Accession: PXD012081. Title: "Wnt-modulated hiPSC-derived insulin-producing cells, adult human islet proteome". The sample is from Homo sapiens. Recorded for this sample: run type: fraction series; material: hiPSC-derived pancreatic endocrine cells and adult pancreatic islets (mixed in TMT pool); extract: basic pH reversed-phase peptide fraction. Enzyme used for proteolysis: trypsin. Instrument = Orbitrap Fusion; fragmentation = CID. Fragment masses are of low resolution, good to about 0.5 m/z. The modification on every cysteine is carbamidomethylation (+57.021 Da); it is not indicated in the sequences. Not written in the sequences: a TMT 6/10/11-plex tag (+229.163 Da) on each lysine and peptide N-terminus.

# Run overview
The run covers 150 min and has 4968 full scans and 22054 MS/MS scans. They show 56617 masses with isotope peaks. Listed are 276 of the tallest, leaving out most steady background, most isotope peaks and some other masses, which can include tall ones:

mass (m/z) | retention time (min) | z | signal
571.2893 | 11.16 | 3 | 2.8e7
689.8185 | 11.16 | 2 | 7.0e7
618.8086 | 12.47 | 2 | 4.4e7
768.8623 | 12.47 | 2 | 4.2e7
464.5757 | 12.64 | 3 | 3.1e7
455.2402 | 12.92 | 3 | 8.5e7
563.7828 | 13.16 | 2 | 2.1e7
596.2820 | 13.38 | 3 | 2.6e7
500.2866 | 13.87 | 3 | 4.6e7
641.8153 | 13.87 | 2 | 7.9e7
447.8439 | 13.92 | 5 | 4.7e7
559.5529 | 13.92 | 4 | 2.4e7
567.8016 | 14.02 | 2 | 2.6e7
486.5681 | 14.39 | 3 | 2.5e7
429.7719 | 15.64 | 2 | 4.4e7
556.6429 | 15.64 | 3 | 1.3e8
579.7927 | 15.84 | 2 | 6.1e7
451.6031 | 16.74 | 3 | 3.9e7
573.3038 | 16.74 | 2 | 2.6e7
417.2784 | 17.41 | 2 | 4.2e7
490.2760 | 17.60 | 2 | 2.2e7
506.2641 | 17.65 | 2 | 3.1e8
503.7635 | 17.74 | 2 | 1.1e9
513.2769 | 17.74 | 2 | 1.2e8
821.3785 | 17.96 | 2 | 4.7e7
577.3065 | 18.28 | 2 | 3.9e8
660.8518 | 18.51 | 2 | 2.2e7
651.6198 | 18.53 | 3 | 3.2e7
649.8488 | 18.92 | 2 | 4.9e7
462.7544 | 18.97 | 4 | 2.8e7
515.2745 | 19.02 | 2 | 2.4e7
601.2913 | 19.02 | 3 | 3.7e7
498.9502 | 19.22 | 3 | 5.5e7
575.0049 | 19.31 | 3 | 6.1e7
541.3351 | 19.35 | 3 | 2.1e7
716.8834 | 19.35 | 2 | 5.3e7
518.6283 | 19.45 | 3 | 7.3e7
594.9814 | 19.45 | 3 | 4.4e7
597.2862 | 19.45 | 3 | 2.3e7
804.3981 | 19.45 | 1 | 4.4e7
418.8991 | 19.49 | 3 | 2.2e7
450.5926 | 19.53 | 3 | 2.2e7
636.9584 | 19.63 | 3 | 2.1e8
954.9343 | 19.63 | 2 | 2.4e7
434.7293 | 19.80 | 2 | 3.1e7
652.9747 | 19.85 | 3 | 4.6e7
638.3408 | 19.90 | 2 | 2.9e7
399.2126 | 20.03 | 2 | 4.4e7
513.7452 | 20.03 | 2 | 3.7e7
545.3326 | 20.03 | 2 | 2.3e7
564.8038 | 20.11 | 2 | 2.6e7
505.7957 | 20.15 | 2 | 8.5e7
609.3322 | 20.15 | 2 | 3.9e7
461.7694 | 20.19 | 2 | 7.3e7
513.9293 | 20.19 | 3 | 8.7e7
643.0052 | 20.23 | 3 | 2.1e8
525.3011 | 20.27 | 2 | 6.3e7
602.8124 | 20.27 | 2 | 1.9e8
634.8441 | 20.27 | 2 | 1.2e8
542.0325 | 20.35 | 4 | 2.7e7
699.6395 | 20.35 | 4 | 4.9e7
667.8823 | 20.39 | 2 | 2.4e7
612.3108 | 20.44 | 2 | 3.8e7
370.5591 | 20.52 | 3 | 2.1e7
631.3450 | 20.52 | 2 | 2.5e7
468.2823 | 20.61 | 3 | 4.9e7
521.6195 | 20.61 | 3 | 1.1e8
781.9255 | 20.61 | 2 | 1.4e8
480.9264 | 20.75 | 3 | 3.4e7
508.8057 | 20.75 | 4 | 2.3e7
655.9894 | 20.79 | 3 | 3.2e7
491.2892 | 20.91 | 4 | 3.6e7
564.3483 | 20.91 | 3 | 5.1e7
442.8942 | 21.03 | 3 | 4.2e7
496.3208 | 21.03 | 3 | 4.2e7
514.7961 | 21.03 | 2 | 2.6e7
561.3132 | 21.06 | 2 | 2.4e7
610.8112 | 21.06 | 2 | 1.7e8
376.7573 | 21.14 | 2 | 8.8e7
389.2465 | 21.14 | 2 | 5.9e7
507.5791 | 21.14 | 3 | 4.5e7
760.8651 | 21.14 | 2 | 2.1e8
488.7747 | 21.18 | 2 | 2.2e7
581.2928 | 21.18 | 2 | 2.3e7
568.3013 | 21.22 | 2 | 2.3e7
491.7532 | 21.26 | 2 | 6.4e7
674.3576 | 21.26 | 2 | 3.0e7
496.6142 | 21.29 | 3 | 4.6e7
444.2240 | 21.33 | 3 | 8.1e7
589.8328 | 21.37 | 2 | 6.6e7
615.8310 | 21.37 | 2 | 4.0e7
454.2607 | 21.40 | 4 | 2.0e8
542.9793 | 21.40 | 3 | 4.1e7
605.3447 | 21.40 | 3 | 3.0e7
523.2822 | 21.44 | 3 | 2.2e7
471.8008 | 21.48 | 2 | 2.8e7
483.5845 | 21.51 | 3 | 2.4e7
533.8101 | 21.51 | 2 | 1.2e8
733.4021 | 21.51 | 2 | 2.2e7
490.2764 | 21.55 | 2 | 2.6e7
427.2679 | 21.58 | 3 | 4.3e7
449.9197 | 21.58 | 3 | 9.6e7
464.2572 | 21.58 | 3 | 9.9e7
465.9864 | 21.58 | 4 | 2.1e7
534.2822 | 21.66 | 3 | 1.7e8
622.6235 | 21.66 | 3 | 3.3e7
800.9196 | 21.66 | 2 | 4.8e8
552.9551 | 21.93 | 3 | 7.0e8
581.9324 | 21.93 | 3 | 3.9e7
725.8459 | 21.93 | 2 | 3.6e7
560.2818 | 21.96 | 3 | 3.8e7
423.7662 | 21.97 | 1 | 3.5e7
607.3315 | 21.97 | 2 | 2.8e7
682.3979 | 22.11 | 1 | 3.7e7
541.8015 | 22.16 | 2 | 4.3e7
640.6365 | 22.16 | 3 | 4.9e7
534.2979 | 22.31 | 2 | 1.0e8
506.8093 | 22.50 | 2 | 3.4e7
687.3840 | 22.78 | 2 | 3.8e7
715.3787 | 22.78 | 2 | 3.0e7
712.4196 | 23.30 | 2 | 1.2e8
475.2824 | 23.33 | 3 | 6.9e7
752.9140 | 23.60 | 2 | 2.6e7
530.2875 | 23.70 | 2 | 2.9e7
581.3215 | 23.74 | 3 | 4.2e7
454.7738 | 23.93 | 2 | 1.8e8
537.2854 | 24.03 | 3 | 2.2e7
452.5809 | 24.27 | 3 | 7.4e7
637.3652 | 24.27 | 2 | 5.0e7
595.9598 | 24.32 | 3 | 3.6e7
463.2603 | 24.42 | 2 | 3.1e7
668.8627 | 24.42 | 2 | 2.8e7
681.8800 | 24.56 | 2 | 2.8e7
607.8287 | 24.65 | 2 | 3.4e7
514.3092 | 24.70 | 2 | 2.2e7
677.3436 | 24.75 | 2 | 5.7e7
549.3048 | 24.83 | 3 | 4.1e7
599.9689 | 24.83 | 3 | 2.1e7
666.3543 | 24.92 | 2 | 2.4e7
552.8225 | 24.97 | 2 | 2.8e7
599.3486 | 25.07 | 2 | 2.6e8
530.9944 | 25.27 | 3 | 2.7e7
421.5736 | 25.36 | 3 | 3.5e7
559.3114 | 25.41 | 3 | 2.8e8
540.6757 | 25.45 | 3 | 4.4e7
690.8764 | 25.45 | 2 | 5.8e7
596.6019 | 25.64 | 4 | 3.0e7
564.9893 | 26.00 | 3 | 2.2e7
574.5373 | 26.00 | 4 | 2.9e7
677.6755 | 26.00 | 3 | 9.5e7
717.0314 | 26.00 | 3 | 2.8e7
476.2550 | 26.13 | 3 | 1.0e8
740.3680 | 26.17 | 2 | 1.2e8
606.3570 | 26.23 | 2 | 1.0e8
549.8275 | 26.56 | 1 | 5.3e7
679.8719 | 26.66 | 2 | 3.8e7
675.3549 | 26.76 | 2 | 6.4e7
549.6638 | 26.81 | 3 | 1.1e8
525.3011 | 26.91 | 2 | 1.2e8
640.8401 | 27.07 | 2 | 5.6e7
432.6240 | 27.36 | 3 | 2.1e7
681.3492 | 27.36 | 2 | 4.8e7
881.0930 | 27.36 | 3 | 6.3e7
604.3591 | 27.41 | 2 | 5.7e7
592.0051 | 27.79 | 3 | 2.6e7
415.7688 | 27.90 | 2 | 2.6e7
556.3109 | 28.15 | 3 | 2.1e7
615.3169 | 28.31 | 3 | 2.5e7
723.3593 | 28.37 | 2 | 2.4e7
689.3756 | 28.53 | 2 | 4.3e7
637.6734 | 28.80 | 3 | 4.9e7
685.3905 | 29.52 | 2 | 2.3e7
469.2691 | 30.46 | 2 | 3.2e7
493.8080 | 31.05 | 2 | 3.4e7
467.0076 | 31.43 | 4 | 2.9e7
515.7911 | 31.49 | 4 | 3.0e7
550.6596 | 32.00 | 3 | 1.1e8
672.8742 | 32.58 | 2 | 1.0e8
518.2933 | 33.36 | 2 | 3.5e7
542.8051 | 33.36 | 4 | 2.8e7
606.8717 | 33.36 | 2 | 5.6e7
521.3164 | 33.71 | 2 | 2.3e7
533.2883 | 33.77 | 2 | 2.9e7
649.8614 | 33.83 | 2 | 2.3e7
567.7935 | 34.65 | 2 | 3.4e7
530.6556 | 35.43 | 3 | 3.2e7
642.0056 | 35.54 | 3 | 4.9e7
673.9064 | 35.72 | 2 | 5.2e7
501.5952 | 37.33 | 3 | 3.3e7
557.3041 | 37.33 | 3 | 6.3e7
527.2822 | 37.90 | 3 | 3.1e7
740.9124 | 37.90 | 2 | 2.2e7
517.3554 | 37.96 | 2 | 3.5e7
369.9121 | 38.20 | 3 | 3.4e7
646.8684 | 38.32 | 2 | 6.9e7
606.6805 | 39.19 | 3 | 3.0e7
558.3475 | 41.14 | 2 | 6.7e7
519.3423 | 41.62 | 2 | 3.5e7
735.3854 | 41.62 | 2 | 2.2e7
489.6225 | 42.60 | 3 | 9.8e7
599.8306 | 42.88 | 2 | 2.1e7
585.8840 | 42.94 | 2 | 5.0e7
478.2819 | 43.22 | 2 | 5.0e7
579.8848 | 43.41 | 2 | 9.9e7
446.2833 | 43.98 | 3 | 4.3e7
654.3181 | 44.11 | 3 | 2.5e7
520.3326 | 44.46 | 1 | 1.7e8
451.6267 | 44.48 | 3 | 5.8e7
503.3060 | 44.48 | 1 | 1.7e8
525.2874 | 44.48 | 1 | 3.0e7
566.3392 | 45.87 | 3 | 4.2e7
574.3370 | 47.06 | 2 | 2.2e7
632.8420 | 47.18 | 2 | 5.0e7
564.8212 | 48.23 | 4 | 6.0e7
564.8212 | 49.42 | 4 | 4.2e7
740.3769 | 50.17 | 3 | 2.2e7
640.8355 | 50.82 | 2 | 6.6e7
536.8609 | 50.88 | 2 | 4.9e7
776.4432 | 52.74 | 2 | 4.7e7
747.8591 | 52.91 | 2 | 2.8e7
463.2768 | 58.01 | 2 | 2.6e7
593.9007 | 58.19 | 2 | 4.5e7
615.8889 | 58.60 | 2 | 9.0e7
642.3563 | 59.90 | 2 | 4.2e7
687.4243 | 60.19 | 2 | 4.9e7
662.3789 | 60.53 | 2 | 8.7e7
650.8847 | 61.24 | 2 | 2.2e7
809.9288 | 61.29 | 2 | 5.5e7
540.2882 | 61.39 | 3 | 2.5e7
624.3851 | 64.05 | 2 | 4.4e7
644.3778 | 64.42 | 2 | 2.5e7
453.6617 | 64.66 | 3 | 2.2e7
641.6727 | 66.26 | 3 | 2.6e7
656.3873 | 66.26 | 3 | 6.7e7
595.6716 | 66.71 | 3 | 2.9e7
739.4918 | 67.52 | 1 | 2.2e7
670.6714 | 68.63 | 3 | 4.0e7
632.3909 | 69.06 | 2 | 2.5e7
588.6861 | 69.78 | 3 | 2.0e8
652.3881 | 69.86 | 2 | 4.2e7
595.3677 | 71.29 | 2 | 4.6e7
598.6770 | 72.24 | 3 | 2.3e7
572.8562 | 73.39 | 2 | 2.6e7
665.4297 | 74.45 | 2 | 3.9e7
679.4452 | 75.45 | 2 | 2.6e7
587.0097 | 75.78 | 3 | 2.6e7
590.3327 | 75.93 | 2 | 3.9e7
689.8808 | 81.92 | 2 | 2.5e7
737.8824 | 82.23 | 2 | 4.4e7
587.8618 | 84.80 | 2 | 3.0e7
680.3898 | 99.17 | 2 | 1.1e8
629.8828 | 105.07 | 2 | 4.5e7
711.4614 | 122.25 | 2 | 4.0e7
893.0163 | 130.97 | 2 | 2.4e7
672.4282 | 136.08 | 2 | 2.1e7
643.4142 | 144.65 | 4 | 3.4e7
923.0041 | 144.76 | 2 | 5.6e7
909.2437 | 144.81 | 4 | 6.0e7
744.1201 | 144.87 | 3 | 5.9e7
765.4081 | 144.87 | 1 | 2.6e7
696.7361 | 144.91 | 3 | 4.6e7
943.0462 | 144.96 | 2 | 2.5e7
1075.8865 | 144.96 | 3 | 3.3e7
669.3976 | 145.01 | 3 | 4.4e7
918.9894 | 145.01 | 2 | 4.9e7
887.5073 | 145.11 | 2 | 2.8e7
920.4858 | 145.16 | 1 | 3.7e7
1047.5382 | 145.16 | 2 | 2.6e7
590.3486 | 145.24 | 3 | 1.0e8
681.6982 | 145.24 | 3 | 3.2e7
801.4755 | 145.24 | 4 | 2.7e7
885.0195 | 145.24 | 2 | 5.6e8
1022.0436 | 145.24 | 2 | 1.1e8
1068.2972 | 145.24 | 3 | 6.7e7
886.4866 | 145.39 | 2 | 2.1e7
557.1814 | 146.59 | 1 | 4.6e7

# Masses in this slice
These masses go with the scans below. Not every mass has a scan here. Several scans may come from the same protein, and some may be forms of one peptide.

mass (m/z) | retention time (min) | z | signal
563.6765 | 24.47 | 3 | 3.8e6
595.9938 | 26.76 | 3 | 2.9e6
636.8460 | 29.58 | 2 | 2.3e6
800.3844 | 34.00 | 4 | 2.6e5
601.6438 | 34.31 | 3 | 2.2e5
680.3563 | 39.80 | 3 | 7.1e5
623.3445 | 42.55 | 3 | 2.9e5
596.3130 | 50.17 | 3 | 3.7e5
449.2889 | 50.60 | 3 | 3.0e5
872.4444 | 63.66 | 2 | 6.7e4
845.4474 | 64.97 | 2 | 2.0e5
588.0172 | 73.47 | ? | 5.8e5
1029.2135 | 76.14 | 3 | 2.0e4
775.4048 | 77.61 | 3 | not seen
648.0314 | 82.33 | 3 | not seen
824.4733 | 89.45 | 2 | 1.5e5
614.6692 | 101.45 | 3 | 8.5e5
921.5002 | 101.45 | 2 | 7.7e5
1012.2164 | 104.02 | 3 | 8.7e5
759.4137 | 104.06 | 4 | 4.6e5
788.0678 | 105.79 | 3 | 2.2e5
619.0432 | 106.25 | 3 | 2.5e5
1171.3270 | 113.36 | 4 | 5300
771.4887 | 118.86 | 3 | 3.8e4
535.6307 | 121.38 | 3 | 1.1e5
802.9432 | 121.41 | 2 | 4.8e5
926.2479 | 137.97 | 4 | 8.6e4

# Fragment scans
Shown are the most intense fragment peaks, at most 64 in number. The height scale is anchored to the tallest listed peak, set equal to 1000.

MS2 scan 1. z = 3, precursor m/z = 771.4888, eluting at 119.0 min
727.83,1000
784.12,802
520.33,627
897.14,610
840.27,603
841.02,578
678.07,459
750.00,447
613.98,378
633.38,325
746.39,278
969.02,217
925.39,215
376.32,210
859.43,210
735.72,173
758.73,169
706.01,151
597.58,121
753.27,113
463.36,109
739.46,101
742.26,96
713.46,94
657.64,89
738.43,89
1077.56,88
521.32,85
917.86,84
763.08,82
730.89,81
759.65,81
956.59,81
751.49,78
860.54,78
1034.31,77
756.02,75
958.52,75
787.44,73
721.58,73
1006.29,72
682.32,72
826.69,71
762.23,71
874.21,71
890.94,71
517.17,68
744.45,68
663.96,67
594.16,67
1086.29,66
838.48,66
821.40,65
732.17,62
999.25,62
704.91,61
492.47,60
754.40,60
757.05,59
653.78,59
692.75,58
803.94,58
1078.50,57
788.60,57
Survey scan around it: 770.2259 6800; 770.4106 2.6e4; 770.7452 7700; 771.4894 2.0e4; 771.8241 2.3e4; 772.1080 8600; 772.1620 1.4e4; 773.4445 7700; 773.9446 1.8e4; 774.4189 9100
Candidate sequences: {"TKVPVQDQVLLLGSK": 0.99}
Source protein: Ubiquitin D (UBD, O15205)
Fragment ions:
m/z 376.32: y1
m/z 463.36: y2
m/z 492.47: b5^2
m/z 520.33: y3
m/z 521.32: y3 iso1
m/z 613.98: b7^2
m/z 633.38: y4
m/z 678.07: b8^2
m/z 706.01: y11-18^2
m/z 727.83: b9^2
m/z 746.39: y5
m/z 784.12: b10^2
m/z 787.44: b3
m/z 840.27: b11^2
m/z 859.43: y6
m/z 860.54: y6 iso1
m/z 897.14: b12^2
m/z 925.39: b13^2
m/z 958.52: y7
m/z 969.02: b14^2

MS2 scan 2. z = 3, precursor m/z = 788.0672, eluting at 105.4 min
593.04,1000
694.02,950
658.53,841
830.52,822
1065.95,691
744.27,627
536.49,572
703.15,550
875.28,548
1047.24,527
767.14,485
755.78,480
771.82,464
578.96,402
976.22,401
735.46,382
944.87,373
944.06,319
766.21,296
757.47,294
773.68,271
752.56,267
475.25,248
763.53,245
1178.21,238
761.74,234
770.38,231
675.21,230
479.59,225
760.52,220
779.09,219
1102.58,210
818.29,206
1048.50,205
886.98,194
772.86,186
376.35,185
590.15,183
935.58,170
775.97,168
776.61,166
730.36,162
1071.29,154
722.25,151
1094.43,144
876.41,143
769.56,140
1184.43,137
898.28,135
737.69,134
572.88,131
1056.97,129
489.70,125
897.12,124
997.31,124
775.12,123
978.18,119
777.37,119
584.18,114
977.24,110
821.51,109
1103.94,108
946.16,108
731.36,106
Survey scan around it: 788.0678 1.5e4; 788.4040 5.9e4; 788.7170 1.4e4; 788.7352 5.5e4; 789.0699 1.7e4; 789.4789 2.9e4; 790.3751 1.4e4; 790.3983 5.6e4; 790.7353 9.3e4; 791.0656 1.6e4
Candidate sequences: {"VREITENLMATGDLDQDGR": 0.99}
Source protein: Plastin-2 (LCP1, P13796)
Fragment ions:
m/z 475.25: y4
m/z 536.49: b7^2
m/z 590.15: y5
m/z 593.04: b8^2
m/z 658.53: b9^2
m/z 694.02: b10^2
m/z 703.15: y6
m/z 735.46: b11-18^2
m/z 744.27: b11^2
m/z 818.29: y7 or y15^2
m/z 830.52: b13^2
m/z 875.28: y8
m/z 876.41: y8 iso1
m/z 886.98: b14^2
m/z 944.87: b15^2
m/z 976.22: y9
m/z 977.24: y9 iso1
m/z 1047.24: y10
m/z 1056.97: b17-18^2
m/z 1065.95: b17^2
m/z 1071.29: b7
m/z 1094.43: b18^2
m/z 1178.21: y11
m/z 1184.43: b8

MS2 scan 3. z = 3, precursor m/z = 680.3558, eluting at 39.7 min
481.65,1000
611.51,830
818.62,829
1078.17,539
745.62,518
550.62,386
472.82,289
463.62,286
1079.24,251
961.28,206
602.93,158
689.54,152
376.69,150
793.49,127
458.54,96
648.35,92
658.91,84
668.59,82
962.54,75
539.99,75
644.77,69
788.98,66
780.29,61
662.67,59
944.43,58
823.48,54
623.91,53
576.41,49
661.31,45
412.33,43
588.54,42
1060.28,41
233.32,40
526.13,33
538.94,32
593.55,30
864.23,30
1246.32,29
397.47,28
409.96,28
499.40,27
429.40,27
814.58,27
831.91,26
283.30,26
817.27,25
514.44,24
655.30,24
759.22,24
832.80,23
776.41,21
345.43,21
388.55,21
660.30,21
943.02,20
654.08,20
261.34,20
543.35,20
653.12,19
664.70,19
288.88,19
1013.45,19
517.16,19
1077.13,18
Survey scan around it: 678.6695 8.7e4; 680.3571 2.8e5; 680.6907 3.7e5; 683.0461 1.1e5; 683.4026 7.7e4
Candidate sequences: {"M(ox)QALEPYPANESSK": 0.99}
Source protein: mRNA cap guanine-N(7) methyltransferase (RNMT, O43148)
Fragment ions:
m/z 376.69: y1
m/z 397.47: y5^2
m/z 458.54: b6^2
m/z 463.62: y2
m/z 481.65: y7^2
m/z 539.99: b7^2
m/z 550.62: y3
m/z 576.41: b3
m/z 588.54: b8^2
m/z 611.51: y9^2
m/z 623.91: b9^2
m/z 689.54: b4
m/z 745.62: b11^2
m/z 788.98: b12^2
m/z 793.49: y5
m/z 818.62: b5

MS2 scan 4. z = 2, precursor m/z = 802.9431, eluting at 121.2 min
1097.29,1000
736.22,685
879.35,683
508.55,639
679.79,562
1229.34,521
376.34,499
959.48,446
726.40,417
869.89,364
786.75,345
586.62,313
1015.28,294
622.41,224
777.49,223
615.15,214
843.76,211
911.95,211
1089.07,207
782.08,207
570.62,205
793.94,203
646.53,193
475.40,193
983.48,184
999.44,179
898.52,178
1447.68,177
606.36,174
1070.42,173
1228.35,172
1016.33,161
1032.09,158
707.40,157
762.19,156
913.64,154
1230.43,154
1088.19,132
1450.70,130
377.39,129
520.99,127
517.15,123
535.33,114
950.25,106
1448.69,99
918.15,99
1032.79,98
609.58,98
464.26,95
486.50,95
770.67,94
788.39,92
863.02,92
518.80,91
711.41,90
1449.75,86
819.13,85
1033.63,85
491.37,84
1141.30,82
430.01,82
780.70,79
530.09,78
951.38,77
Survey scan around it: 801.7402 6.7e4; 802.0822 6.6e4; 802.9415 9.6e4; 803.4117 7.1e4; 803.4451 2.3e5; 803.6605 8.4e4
Candidate sequences: {"FSAATYLMDK": 0.99}
Source protein: Rab3 GTPase-activating protein non-catalytic subunit (RAB3GAP2, Q9H2M9)
Fragment ions:
m/z 376.34: y1
m/z 464.26: b2
m/z 491.37: y2
m/z 517.15: b3-18
m/z 535.33: b3
m/z 606.36: b4
m/z 615.15: y9^2
m/z 622.41: y3
m/z 707.40: b5
m/z 793.94: parent-18^2
m/z 898.52: y5
m/z 983.48: b7
m/z 999.44: y6
m/z 1070.42: y7

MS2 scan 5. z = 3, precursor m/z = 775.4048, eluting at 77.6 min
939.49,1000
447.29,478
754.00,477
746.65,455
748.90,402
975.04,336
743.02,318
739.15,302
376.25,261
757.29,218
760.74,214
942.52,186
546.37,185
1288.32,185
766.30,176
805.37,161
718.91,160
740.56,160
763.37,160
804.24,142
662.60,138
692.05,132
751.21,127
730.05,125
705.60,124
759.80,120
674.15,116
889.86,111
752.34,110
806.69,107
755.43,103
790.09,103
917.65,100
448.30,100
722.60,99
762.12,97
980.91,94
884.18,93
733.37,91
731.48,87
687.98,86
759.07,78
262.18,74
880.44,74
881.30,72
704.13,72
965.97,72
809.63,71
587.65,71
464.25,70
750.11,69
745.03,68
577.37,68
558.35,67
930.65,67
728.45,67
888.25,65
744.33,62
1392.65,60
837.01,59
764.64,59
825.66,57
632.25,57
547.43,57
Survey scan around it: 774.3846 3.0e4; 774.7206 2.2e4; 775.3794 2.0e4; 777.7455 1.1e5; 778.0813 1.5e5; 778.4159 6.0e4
Candidate sequences: {"ASGISTPVSNDMCTQVAK": 0.90}
Source protein: ADAMTS-like protein 1 (ADAMTSL1, Q8N6G6)
Fragment ions:
m/z 376.25: y1
m/z 447.29: y2
m/z 448.30: y2 iso1
m/z 546.37: y3
m/z 547.43: y3 iso1
m/z 558.35: b4
m/z 692.05: y10^2
m/z 728.45: b6-18
m/z 766.30: b13-18^2
m/z 790.09: y12^2
m/z 884.18: y14^2
m/z 889.86: b15^2
m/z 930.65: b16-18^2
m/z 939.49: b16^2
m/z 942.52: b8
m/z 965.97: b17-18^2
m/z 975.04: b17^2

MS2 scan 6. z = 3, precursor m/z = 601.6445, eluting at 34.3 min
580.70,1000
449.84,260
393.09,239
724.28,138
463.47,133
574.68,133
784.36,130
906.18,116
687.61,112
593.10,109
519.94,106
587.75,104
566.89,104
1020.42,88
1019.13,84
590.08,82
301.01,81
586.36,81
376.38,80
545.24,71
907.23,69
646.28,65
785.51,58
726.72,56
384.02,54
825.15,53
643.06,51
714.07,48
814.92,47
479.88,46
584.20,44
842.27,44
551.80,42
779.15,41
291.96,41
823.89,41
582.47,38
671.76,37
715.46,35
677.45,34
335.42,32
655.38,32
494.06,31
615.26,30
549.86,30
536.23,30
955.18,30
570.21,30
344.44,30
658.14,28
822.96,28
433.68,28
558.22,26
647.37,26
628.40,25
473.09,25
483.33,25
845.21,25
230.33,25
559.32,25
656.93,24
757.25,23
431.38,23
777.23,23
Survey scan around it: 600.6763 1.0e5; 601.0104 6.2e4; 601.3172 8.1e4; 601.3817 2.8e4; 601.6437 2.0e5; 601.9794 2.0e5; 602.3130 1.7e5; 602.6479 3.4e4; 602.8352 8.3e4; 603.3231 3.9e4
Candidate sequences: {"M(ox)GPDMELPSHSK": 0.90, "MGPDM(ox)ELPSHSK": 0.05}
Source protein: Hypermethylated in cancer 2 protein (HIC2, Q96JB3)
Fragment ions for the first candidate:
m/z 301.01: y3^2
m/z 376.38: y1
m/z 393.09: y5^2
m/z 463.47: y2
m/z 646.28: b4
m/z 647.37: b4 iso1
m/z 687.61: y4
m/z 777.23: b5
m/z 784.36: y5
m/z 785.51: y5 iso1
m/z 906.18: b6
m/z 907.23: b6 iso1

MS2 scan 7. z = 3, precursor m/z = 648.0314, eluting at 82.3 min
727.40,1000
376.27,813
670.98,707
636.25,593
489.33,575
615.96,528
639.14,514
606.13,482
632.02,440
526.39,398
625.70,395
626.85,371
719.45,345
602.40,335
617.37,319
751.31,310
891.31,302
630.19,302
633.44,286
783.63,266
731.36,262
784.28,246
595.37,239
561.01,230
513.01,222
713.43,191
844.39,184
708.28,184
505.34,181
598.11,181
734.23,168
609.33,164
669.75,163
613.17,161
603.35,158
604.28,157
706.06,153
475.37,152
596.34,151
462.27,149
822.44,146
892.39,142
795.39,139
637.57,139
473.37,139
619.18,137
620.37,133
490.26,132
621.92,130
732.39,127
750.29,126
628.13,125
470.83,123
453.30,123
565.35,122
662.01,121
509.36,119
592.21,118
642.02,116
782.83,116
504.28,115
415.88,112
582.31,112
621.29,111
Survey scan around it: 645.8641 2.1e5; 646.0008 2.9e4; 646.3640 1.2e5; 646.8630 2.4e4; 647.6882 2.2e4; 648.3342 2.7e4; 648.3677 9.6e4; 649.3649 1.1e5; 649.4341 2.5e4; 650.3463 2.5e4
Candidate sequences: {"DLHLSQQCELLK": 0.99}
Source protein: 1-phosphatidylinositol 4,5-bisphosphate phosphodiesterase beta-4 (PLCB4, Q15147)
Fragment ions:
m/z 376.27: y1
m/z 462.27: b6^2
m/z 489.33: y2
m/z 490.26: y2 iso1
m/z 526.39: b7^2
m/z 595.37: b3
m/z 602.40: y3
m/z 603.35: y3 iso1
m/z 606.13: b8^2
m/z 670.98: b9^2
m/z 713.43: y4-18
m/z 727.40: b10^2
m/z 731.36: y4
m/z 732.39: y4 iso1
m/z 795.39: b5

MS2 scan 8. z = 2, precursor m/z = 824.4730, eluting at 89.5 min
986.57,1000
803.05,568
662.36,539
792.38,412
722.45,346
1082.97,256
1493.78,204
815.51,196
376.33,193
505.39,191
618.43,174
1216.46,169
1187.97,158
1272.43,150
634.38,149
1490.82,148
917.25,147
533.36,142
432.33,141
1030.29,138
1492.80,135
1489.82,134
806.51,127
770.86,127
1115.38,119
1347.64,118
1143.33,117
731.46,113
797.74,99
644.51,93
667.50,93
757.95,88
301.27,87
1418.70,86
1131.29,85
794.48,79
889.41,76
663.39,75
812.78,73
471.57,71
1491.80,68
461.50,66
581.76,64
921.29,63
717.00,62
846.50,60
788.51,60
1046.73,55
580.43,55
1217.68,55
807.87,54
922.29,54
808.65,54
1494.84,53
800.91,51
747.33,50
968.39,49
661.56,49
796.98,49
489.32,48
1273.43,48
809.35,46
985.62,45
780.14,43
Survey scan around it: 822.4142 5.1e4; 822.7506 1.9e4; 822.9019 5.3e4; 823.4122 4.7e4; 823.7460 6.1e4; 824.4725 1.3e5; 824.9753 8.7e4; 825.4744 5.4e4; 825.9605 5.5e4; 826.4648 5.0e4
Candidate sequences: {"AMTEPSALIEK": 0.99}
Source protein: Microtubule-associated protein 2 (MAP2, P11137)
Fragment ions:
m/z 301.27: b1
m/z 376.33: y1
m/z 432.33: b2
m/z 505.39: y2 or a3
m/z 533.36: b3
m/z 618.43: y3
m/z 634.38: a4
m/z 644.51: b4-18
m/z 662.36: b4
m/z 663.39: b4 iso1
m/z 731.46: y4
m/z 815.51: parent-18^2
m/z 846.50: b6
m/z 917.25: b7
m/z 986.57: y7
m/z 1216.46: y9
m/z 1272.43: b10
m/z 1273.43: b10 iso1
m/z 1347.64: y10

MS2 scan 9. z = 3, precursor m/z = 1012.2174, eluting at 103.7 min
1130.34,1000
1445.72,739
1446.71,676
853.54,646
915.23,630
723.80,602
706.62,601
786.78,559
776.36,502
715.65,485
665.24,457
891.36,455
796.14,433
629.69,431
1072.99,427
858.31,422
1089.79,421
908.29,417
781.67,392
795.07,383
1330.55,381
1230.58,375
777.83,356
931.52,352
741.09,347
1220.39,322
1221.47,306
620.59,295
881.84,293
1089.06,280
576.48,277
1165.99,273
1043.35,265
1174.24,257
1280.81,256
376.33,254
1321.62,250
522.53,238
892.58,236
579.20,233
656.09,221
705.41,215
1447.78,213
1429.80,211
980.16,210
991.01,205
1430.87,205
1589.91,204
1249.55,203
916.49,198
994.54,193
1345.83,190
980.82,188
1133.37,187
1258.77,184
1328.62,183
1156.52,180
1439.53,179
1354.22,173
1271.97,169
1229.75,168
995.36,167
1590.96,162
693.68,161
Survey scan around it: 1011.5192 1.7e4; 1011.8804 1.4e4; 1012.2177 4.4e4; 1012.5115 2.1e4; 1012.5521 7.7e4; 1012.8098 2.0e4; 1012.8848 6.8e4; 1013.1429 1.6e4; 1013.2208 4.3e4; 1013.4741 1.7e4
Candidate sequences: {"DKGGINLTATCPQSELDAETVK": 0.99}
Source protein: Developmentally-regulated GTP-binding protein 1 (DRG1, Q9Y295)
Fragment ions:
m/z 376.33: y1
m/z 522.53: b6^2
m/z 576.48: y3
m/z 579.20: b7^2
m/z 629.69: b8^2
m/z 665.24: b9^2
m/z 705.41: y4
m/z 715.65: b10^2
m/z 723.80: y11^2
m/z 776.36: y5
m/z 891.36: y6
m/z 908.29: b13^2
m/z 1043.35: b6
m/z 1072.99: b16^2
m/z 1130.34: b17^2
m/z 1133.37: y8
m/z 1156.52: b7 or b18-18^2
m/z 1165.99: b18^2
m/z 1220.39: y9
m/z 1221.47: y9 iso1
m/z 1230.58: b19^2
m/z 1280.81: b20^2
m/z 1321.62: b21-17^2 or b21-18^2
m/z 1328.62: b9
m/z 1330.55: b21^2
m/z 1345.83: y21^2
m/z 1429.80: b10
m/z 1430.87: b10 iso1
m/z 1445.72: y11
m/z 1446.71: y11 iso1
m/z 1589.91: b11
m/z 1590.96: b11 iso1

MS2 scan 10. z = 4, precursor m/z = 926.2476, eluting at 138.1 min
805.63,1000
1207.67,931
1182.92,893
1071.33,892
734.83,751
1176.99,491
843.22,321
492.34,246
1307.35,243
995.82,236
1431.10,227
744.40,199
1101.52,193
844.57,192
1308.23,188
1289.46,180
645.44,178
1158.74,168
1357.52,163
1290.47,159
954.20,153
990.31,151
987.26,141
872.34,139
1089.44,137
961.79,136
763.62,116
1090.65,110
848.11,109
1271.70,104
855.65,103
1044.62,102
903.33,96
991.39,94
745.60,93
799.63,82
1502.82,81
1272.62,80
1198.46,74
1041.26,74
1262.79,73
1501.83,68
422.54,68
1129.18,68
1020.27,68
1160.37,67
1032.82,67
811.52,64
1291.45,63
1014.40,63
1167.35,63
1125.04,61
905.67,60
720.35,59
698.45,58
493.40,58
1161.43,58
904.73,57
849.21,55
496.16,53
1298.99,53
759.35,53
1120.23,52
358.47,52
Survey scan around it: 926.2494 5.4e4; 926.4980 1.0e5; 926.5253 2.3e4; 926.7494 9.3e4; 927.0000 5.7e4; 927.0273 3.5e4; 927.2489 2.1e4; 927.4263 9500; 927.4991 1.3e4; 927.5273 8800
Candidate sequences: {"TGQEVVFVAEPDNKNVYKFELDTSER": 0.99}
Source protein: Dolichyl-diphosphooligosaccharide--protein glycosyltransferase subunit 2 (RPN2, P04844)
Fragment ions:
m/z 645.44: b10^2 or b4
m/z 720.35: y6
m/z 734.83: y14^3
m/z 744.40: b5
m/z 745.60: b5 iso1
m/z 843.22: b6
m/z 848.11: y17^3
m/z 904.73: y19^3
m/z 987.26: b14^2
m/z 990.31: b7
m/z 991.39: b7 iso1
m/z 1071.33: b8-18 or b22^3
m/z 1089.44: b8
m/z 1101.52: y14^2
m/z 1158.74: y15^2
m/z 1160.37: b9
m/z 1161.43: b9 iso1
m/z 1176.99: b25^3
m/z 1271.70: y17^2
m/z 1289.46: b10
m/z 1290.47: b10 iso1
m/z 1307.35: y18^2
m/z 1501.83: b12

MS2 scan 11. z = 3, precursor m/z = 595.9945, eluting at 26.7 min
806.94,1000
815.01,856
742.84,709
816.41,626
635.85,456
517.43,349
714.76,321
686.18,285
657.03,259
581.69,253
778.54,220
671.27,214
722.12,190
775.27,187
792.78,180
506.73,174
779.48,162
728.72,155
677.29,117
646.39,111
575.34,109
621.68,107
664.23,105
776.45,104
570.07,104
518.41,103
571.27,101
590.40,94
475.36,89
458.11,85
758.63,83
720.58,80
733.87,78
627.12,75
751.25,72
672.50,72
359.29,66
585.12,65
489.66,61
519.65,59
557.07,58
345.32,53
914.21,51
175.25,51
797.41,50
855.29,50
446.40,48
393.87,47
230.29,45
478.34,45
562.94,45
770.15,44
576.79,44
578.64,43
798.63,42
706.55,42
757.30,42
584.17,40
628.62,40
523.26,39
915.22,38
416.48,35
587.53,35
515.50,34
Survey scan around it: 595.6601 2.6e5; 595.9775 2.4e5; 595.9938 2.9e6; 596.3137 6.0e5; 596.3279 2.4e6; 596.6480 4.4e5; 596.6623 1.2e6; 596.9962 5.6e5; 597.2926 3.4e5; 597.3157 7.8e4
Candidate sequences: {"ESAPGALREETLQR": 0.99}
Source protein: Glutathione hydrolase 7 (GGT7, Q9UJ14)
Fragment ions:
m/z 175.25: y1
m/z 359.29: b1
m/z 416.48: y3
m/z 446.40: b2
m/z 506.73: b8^2
m/z 517.43: y4 or b3
m/z 590.40: parent-18^3
m/z 646.39: y5
m/z 671.27: y12^2 or b5
m/z 686.18: b11^2
m/z 714.76: y13^2
m/z 742.84: b12^2
m/z 775.27: y6
m/z 776.45: y6 iso1

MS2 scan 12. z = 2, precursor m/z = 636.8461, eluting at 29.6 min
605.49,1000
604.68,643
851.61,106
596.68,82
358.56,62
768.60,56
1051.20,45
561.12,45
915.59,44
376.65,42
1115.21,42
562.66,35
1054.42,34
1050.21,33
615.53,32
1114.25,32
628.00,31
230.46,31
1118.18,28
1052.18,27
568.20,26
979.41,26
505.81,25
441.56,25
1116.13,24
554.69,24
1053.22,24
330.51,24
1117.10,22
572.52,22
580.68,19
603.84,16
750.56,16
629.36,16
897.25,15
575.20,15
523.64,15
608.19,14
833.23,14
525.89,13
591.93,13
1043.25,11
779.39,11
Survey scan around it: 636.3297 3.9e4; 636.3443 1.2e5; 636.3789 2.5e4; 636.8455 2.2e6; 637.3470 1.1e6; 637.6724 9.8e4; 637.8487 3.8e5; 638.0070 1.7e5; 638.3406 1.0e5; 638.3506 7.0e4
Candidate sequences: {"QM(ox)MGGFK": 0.80, "QMM(ox)GGFK": 0.10}
Source protein: Protein kinase C and casein kinase substrate in neurons protein 2 (PACSIN2, Q9UNF0)
Fragment ions for the first candidate:
m/z 330.51: a1
m/z 376.65: y1
m/z 523.64: y2
m/z 562.66: y3-18
m/z 628.00: parent-18^2
m/z 768.60: y5
m/z 915.59: y6

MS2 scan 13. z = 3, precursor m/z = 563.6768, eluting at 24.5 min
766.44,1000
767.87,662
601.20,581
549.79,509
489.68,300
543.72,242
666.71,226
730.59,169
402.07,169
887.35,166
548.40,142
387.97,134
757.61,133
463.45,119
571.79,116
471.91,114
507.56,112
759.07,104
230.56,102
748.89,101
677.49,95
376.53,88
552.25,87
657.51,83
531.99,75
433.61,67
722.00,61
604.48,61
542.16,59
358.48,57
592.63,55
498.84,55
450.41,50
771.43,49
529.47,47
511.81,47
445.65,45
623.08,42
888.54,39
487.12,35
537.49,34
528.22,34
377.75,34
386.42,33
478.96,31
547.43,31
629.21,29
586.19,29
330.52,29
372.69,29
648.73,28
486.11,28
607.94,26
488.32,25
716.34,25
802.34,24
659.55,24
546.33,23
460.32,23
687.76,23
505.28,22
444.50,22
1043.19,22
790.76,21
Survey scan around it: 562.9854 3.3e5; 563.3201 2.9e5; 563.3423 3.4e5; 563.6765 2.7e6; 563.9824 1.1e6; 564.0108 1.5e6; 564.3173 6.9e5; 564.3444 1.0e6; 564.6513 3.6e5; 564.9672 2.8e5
Candidate sequences: {"QSKPGEDLK": 0.99}
Source protein: Microtubule-associated protein 2 (MAP2, P11137)
Fragment ions:
m/z 330.52: a1
m/z 376.53: y1
m/z 402.07: b3^2
m/z 444.50: y6^2
m/z 445.65: b2
m/z 478.96: b5^2
m/z 489.68: y2
m/z 543.72: b6^2
m/z 601.20: b7^2
m/z 604.48: y3
m/z 623.08: y7^2
m/z 657.51: b8^2 or y8-18^2
m/z 666.71: y8^2
m/z 790.76: y5

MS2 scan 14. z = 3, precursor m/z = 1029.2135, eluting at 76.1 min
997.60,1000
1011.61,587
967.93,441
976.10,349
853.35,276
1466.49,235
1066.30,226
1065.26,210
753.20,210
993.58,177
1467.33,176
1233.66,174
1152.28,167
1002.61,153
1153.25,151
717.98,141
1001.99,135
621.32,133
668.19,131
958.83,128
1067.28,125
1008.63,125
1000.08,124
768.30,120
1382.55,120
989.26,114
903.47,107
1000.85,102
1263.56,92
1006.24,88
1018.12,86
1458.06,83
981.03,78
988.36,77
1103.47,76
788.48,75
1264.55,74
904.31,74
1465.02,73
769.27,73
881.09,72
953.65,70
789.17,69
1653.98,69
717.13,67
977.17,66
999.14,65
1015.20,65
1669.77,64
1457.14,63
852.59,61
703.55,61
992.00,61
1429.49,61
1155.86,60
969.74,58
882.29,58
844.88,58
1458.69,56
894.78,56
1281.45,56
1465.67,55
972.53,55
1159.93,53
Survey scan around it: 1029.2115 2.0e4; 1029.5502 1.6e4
Candidate sequences: {"NSESESNKVAAETQSPSLFGSTK": 0.99}
Source protein: Nuclear pore complex protein Nup50 (NUP50, Q9UKX7)
Fragment ions:
m/z 621.32: y4
m/z 668.19: b8^2
m/z 753.20: b10^2
m/z 768.30: y5
m/z 769.27: y5 iso1
m/z 788.48: b11^2
m/z 853.35: b12^2
m/z 903.47: b13^2
m/z 958.83: b14-17^2 or b14-18^2
m/z 967.93: b14^2
m/z 1001.99: b15-18^2
m/z 1065.26: y8
m/z 1152.28: y9
m/z 1153.25: y9 iso1
m/z 1263.56: y20^2 or y10-17

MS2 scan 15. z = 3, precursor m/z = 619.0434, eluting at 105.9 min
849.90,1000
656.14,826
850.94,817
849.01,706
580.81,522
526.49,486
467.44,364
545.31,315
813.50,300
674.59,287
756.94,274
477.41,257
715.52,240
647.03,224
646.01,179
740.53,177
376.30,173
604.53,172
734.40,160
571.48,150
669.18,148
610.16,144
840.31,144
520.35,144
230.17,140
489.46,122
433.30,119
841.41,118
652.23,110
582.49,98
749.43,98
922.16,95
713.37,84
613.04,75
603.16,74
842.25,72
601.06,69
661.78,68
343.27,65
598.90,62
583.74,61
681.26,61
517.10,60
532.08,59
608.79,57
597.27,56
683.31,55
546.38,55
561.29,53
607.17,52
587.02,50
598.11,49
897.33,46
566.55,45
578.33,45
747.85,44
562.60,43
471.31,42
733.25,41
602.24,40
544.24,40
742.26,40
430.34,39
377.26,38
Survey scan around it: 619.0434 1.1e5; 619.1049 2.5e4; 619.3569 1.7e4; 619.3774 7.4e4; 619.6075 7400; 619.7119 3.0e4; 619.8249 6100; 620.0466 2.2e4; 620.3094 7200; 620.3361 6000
Candidate sequences: {"LSDFTESLKK": 0.99}
Source protein: Spastin (SPAST, Q9UBP0)
Fragment ions:
m/z 343.27: b1
m/z 376.30: y1
m/z 377.26: y1 iso1
m/z 430.34: b2
m/z 467.44: y4^2
m/z 532.08: y5^2
m/z 545.31: b3
m/z 546.38: b3 iso1
m/z 582.49: y6^2
m/z 647.03: y7-18^2
m/z 656.14: y7^2
m/z 713.37: y8^2
m/z 715.52: y2-18
m/z 740.53: b9^2
m/z 756.94: y9^2

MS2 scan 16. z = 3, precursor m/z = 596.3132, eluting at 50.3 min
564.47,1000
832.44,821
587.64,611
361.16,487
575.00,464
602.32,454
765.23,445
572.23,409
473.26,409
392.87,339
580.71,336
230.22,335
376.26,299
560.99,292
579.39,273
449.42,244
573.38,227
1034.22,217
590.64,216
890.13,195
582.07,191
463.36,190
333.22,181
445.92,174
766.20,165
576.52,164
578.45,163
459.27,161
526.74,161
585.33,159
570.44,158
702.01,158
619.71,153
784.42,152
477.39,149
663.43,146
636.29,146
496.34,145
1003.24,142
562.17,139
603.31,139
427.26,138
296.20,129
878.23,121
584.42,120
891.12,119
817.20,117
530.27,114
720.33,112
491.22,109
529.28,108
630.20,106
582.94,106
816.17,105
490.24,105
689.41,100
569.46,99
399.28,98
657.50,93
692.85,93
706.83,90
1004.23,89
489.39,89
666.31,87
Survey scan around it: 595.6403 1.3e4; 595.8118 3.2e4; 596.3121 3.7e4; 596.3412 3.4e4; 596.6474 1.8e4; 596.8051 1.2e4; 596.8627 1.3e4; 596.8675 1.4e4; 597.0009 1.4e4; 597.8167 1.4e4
Relative to scan 6, the neutral mass is about 15.99 Da lighter. The peaks in common include scan 6's y1, y2, y5 and y5^2. Moved by the same mass: scan 6's b4 to 630.20.
Candidate sequences: {"MGPDMELPSHSK": 0.95}
Source protein: Hypermethylated in cancer 2 protein (HIC2, Q96JB3)
Fragment ions:
m/z 333.22: a1
m/z 361.16: b1
m/z 376.26: y1
m/z 392.87: y5^2
m/z 445.92: b6^2
m/z 449.42: y6^2
m/z 463.36: y2
m/z 579.39: y8^2
m/z 630.20: b4
m/z 784.42: y5

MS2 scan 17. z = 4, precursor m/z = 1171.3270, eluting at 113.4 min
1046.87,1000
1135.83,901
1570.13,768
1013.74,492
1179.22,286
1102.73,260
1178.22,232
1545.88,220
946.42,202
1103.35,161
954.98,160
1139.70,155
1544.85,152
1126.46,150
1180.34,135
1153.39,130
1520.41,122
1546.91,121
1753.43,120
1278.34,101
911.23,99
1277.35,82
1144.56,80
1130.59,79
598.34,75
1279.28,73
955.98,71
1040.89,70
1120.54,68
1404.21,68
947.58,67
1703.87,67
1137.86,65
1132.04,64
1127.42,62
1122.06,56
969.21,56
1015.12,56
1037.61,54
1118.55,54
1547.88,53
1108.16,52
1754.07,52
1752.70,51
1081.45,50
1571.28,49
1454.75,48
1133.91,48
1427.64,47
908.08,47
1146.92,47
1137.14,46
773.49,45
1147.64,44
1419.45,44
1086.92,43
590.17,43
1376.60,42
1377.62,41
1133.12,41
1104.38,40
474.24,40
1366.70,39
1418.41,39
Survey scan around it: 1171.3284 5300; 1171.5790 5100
Candidate sequences: {"RPDGKQEQAPVEDAGPTGAN(deam)EDDSDVPAVVPLSEYDAVER": 0.30}
Source protein: A-kinase anchor protein 12 (AKAP12, Q02952), if the peptide is right
Fragment ions:
m/z 474.24: y4
m/z 598.34: b3
m/z 954.98: b13^2
m/z 1013.74: b25^3
m/z 1046.87: b26^3
m/z 1081.45: y9
m/z 1103.35: y20^2
m/z 1135.83: b29^3
m/z 1178.22: y10
m/z 1277.35: y11
m/z 1376.60: y12
m/z 1377.62: y12 iso1
m/z 1520.41: b25^2
m/z 1544.85: y14
m/z 1570.13: b26^2
m/z 1752.70: b30^2

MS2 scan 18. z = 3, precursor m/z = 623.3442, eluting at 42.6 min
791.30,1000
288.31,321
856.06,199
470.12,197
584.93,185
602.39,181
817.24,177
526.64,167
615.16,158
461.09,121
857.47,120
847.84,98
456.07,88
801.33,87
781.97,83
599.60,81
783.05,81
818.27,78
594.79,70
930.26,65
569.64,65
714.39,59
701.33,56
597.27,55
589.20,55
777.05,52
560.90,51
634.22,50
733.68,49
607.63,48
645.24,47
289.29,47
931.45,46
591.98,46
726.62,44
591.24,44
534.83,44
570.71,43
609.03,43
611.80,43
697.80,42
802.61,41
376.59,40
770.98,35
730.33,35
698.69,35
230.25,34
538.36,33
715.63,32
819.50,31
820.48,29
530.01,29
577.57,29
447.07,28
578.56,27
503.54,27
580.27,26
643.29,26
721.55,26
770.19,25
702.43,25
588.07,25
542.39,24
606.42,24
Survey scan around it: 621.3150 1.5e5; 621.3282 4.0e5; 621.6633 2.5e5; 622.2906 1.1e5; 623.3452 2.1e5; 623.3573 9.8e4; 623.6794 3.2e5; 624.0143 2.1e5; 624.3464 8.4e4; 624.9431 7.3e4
Candidate sequences: {"ALQTASHLSQQADLR": 0.99}
Source protein: Dolichyl-diphosphooligosaccharide--protein glycosyltransferase subunit 2 (RPN2, P04844)
Fragment ions:
m/z 288.31: y2
m/z 456.07: y4-18
m/z 461.09: b7-18^2 or b7-17^2
m/z 470.12: b7^2
m/z 526.64: b8^2
m/z 542.39: b3
m/z 602.39: y5
m/z 643.29: b4
m/z 714.39: b5
m/z 730.33: y6
m/z 781.97: b13-18^2
m/z 791.30: b13^2
m/z 801.33: b6
m/z 817.24: y7
m/z 818.27: y7 iso1
m/z 847.84: b14^2

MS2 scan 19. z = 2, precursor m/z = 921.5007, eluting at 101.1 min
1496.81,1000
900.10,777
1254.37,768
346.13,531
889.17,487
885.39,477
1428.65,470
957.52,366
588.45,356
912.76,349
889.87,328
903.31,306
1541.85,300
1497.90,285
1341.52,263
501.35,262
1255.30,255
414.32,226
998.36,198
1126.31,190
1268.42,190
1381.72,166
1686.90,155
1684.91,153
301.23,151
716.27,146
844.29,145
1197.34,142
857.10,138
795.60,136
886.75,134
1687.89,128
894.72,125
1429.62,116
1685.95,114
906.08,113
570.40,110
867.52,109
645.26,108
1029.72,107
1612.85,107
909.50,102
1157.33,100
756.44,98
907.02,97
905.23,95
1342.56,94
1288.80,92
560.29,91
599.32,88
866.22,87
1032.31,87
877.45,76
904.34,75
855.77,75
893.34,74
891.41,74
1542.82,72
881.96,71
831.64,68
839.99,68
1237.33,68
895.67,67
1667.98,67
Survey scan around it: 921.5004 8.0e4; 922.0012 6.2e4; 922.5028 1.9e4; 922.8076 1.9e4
Candidate sequences: {"ALSSPAELQAAIDGNR": 0.99}
Source protein: AT-rich interactive domain-containing protein 3B (ARID3B, Q8IVW6)
Fragment ions:
m/z 301.23: b1
m/z 346.13: y3
m/z 414.32: b2
m/z 501.35: b3
m/z 560.29: a4
m/z 570.40: b4-18 or y11-18^2
m/z 588.45: b4
m/z 645.26: y6
m/z 716.27: y7
m/z 756.44: b6
m/z 844.29: y8
m/z 867.52: b7-18
m/z 885.39: b7
m/z 912.76: parent-18^2
m/z 957.52: y9
m/z 998.36: b8
m/z 1157.33: y11
m/z 1254.37: y12
m/z 1255.30: y12 iso1
m/z 1268.42: b11
m/z 1341.52: y13
m/z 1342.56: y13 iso1
m/z 1381.72: b12
m/z 1428.65: y14
m/z 1429.62: y14 iso1
m/z 1496.81: b13
m/z 1497.90: b13 iso1
m/z 1541.85: y15
m/z 1542.82: y15 iso1
m/z 1667.98: b15

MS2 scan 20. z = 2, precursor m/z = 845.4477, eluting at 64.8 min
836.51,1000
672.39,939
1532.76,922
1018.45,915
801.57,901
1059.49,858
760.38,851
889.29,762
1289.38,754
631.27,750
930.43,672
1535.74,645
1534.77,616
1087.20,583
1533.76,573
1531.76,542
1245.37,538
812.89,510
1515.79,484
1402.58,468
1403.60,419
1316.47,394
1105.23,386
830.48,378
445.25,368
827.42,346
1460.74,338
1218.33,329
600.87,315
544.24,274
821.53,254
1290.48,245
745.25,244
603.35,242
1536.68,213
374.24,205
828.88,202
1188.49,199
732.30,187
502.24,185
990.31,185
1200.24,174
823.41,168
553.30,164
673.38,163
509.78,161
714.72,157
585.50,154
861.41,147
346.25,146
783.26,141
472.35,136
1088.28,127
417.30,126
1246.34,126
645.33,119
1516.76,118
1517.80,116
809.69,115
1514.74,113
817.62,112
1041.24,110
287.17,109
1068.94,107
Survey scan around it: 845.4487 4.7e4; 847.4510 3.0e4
Candidate sequences: {"GSAGEEEESLAILR": 0.99}
Source protein: Guanine nucleotide exchange factor DBS (MCF2L, O15068)
Fragment ions:
m/z 287.17: b1
m/z 346.25: a2
m/z 374.24: b2
m/z 417.30: a3
m/z 445.25: b3
m/z 472.35: y4
m/z 502.24: b4
m/z 585.50: y5
m/z 603.35: a5
m/z 631.27: b5
m/z 672.39: y6
m/z 673.38: y6 iso1
m/z 732.30: a6
m/z 760.38: b6
m/z 801.57: y7
m/z 836.51: parent-18^2
m/z 889.29: b7
m/z 930.43: y8
m/z 1018.45: b8
m/z 1059.49: y9
m/z 1105.23: b9
m/z 1188.49: y10
m/z 1218.33: b10
m/z 1245.37: y11
m/z 1246.34: y11 iso1
m/z 1289.38: b11
m/z 1290.48: b11 iso1
m/z 1316.47: y12
m/z 1402.58: b12
m/z 1403.60: y13
m/z 1515.79: b13
m/z 1516.76: b13 iso1

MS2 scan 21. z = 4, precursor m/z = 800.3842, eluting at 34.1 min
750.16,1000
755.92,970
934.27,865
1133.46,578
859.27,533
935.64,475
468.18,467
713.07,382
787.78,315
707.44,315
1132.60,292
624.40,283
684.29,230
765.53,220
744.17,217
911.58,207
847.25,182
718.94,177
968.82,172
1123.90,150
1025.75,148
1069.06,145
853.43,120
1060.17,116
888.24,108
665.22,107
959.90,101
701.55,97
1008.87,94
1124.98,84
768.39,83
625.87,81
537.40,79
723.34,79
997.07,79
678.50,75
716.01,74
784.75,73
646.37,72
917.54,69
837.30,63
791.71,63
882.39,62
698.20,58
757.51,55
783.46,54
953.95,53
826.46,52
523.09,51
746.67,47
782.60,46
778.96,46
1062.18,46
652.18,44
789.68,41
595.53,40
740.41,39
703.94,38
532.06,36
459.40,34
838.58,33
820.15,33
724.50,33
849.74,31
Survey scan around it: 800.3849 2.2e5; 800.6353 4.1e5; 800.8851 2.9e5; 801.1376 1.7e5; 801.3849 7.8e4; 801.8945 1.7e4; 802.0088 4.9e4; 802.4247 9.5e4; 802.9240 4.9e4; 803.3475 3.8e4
Candidate sequences: {"EHANDQQHIQVYENGGSQPNVSSQFR": 0.99}
Source protein: Testis-expressed protein 10 (TEX10, Q9NXF1)
Fragment ions:
m/z 468.18: a2
m/z 537.40: y4
m/z 624.40: y5
m/z 665.22: b15^3
m/z 684.29: b16^3
m/z 713.07: b17^3
m/z 723.34: y6
m/z 724.50: y6 iso1
m/z 755.92: b18^3
m/z 765.53: b11^2
m/z 768.39: a5
m/z 837.30: y7
m/z 847.25: b12^2
m/z 859.27: b21^3
m/z 888.24: b22^3
m/z 911.58: b13^2
m/z 934.27: y8
m/z 968.82: b14^2
m/z 1008.87: b25^3
m/z 1025.75: b16^2
m/z 1060.17: b17-18^2
m/z 1069.06: b17^2
m/z 1132.60: y10-17
m/z 1133.46: b18^2

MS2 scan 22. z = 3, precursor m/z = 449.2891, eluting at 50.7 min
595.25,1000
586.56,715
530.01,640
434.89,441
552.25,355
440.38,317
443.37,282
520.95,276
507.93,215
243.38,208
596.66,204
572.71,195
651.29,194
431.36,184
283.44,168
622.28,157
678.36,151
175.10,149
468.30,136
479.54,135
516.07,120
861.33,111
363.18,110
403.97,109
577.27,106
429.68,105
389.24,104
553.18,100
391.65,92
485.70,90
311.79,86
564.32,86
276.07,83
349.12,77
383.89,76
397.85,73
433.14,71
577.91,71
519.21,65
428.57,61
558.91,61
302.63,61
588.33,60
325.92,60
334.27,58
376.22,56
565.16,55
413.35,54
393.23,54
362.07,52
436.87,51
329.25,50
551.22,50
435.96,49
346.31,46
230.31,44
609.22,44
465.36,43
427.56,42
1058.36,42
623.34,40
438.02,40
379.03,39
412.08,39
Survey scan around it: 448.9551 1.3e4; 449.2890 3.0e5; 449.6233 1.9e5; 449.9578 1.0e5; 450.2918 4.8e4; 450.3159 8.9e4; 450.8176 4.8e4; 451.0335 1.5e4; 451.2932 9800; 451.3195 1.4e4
Candidate sequences: {"VRPLVYTLR": 0.99}
Source protein: Speckle targeted PIP5K1A-regulated poly(A) polymerase (TUT1, Q9H6E5)
Fragment ions:
m/z 175.10: y1
m/z 243.38: b2^2
m/z 329.25: b1
m/z 389.24: y3
m/z 397.85: b5^2
m/z 431.36: y7^2
m/z 443.37: parent-18^3
m/z 468.30: b2-17
m/z 479.54: b6^2
m/z 520.95: b7-18^2
m/z 530.01: b7^2
m/z 552.25: y4
m/z 553.18: y4 iso1
m/z 564.32: b3-18
m/z 577.27: b8-18^2
m/z 586.56: b8^2
m/z 651.29: y5
m/z 861.33: y7

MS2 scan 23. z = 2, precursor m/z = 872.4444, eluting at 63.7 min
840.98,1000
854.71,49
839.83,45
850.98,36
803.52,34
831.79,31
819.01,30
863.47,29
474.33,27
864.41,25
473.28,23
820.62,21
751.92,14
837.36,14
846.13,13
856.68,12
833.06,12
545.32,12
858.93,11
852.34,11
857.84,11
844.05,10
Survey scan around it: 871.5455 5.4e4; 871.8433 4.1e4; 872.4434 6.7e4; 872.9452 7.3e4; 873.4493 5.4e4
Candidate sequences: {"EGEFTLSAM(ox)TSGIR": 0.60}
Source protein: Myosin phosphatase Rho-interacting protein (MPRIP, Q6WCQ1), if the peptide is right
Fragment ions:
m/z 863.47: parent-18^2

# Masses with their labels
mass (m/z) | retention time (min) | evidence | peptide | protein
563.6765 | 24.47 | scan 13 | QSKPGEDLK | MAP2
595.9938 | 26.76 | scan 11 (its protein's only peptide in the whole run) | ESAPGALREETLQR | GGT7 (rests on one peptide)
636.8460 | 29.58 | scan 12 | QM(ox)MGGFK (site uncertain) | PACSIN2
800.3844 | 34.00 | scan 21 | EHANDQQHIQVYENGGSQPNVSSQFR | TEX10
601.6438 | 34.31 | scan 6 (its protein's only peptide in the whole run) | M(ox)GPDMELPSHSK (site uncertain) | HIC2 (rests on one peptide)
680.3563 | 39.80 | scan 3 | M(ox)QALEPYPANESSK | RNMT
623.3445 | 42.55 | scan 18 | ALQTASHLSQQADLR | RPN2
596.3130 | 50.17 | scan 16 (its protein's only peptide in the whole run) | MGPDMELPSHSK | HIC2 (rests on one peptide)
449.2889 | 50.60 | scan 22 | VRPLVYTLR | TUT1
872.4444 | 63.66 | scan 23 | EGEFTLSAM(ox)TSGIR (uncertain) | MPRIP, if the peptide is right
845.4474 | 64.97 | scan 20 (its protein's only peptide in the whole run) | GSAGEEEESLAILR | MCF2L (rests on one peptide)
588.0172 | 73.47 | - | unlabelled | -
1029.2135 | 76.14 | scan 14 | NSESESNKVAAETQSPSLFGSTK | NUP50
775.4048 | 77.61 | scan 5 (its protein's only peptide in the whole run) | ASGISTPVSNDMCTQVAK | ADAMTSL1 (rests on one peptide)
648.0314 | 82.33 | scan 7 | DLHLSQQCELLK | PLCB4
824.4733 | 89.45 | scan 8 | AMTEPSALIEK | MAP2
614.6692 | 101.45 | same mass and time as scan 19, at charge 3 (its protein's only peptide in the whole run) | ALSSPAELQAAIDGNR | ARID3B (rests on one peptide)
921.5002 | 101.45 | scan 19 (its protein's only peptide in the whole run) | ALSSPAELQAAIDGNR | ARID3B (rests on one peptide)
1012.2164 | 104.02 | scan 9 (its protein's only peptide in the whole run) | DKGGINLTATCPQSELDAETVK | DRG1 (rests on one peptide)
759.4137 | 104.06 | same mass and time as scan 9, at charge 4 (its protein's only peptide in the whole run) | DKGGINLTATCPQSELDAETVK | DRG1 (rests on one peptide)
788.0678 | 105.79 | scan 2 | VREITENLMATGDLDQDGR | LCP1
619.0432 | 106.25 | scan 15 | LSDFTESLKK | SPAST
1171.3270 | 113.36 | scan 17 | RPDGKQEQAPVEDAGPTGAN(deam)EDDSDVPAVVPLSEYDAVER (only a guess) | AKAP12, if the peptide is right
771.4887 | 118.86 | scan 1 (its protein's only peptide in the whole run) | TKVPVQDQVLLLGSK | UBD (rests on one peptide)
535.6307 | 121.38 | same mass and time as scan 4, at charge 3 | FSAATYLMDK | RAB3GAP2
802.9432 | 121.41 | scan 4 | FSAATYLMDK | RAB3GAP2
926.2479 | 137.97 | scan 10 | TGQEVVFVAEPDNKNVYKFELDTSER | RPN2

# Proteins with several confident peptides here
- Scans 8 and 13: 2 peptides of Microtubule-associated protein 2 (MAP2, P11137). These scans cover residues 185-193 and 520-530 of its 1827 residues.
- Scans 10 and 18: 2 peptides of Dolichyl-diphosphooligosaccharide--protein glycosyltransferase subunit 2 (RPN2, P04844). These scans cover residues 164-178 and 443-468 of its 631 residues.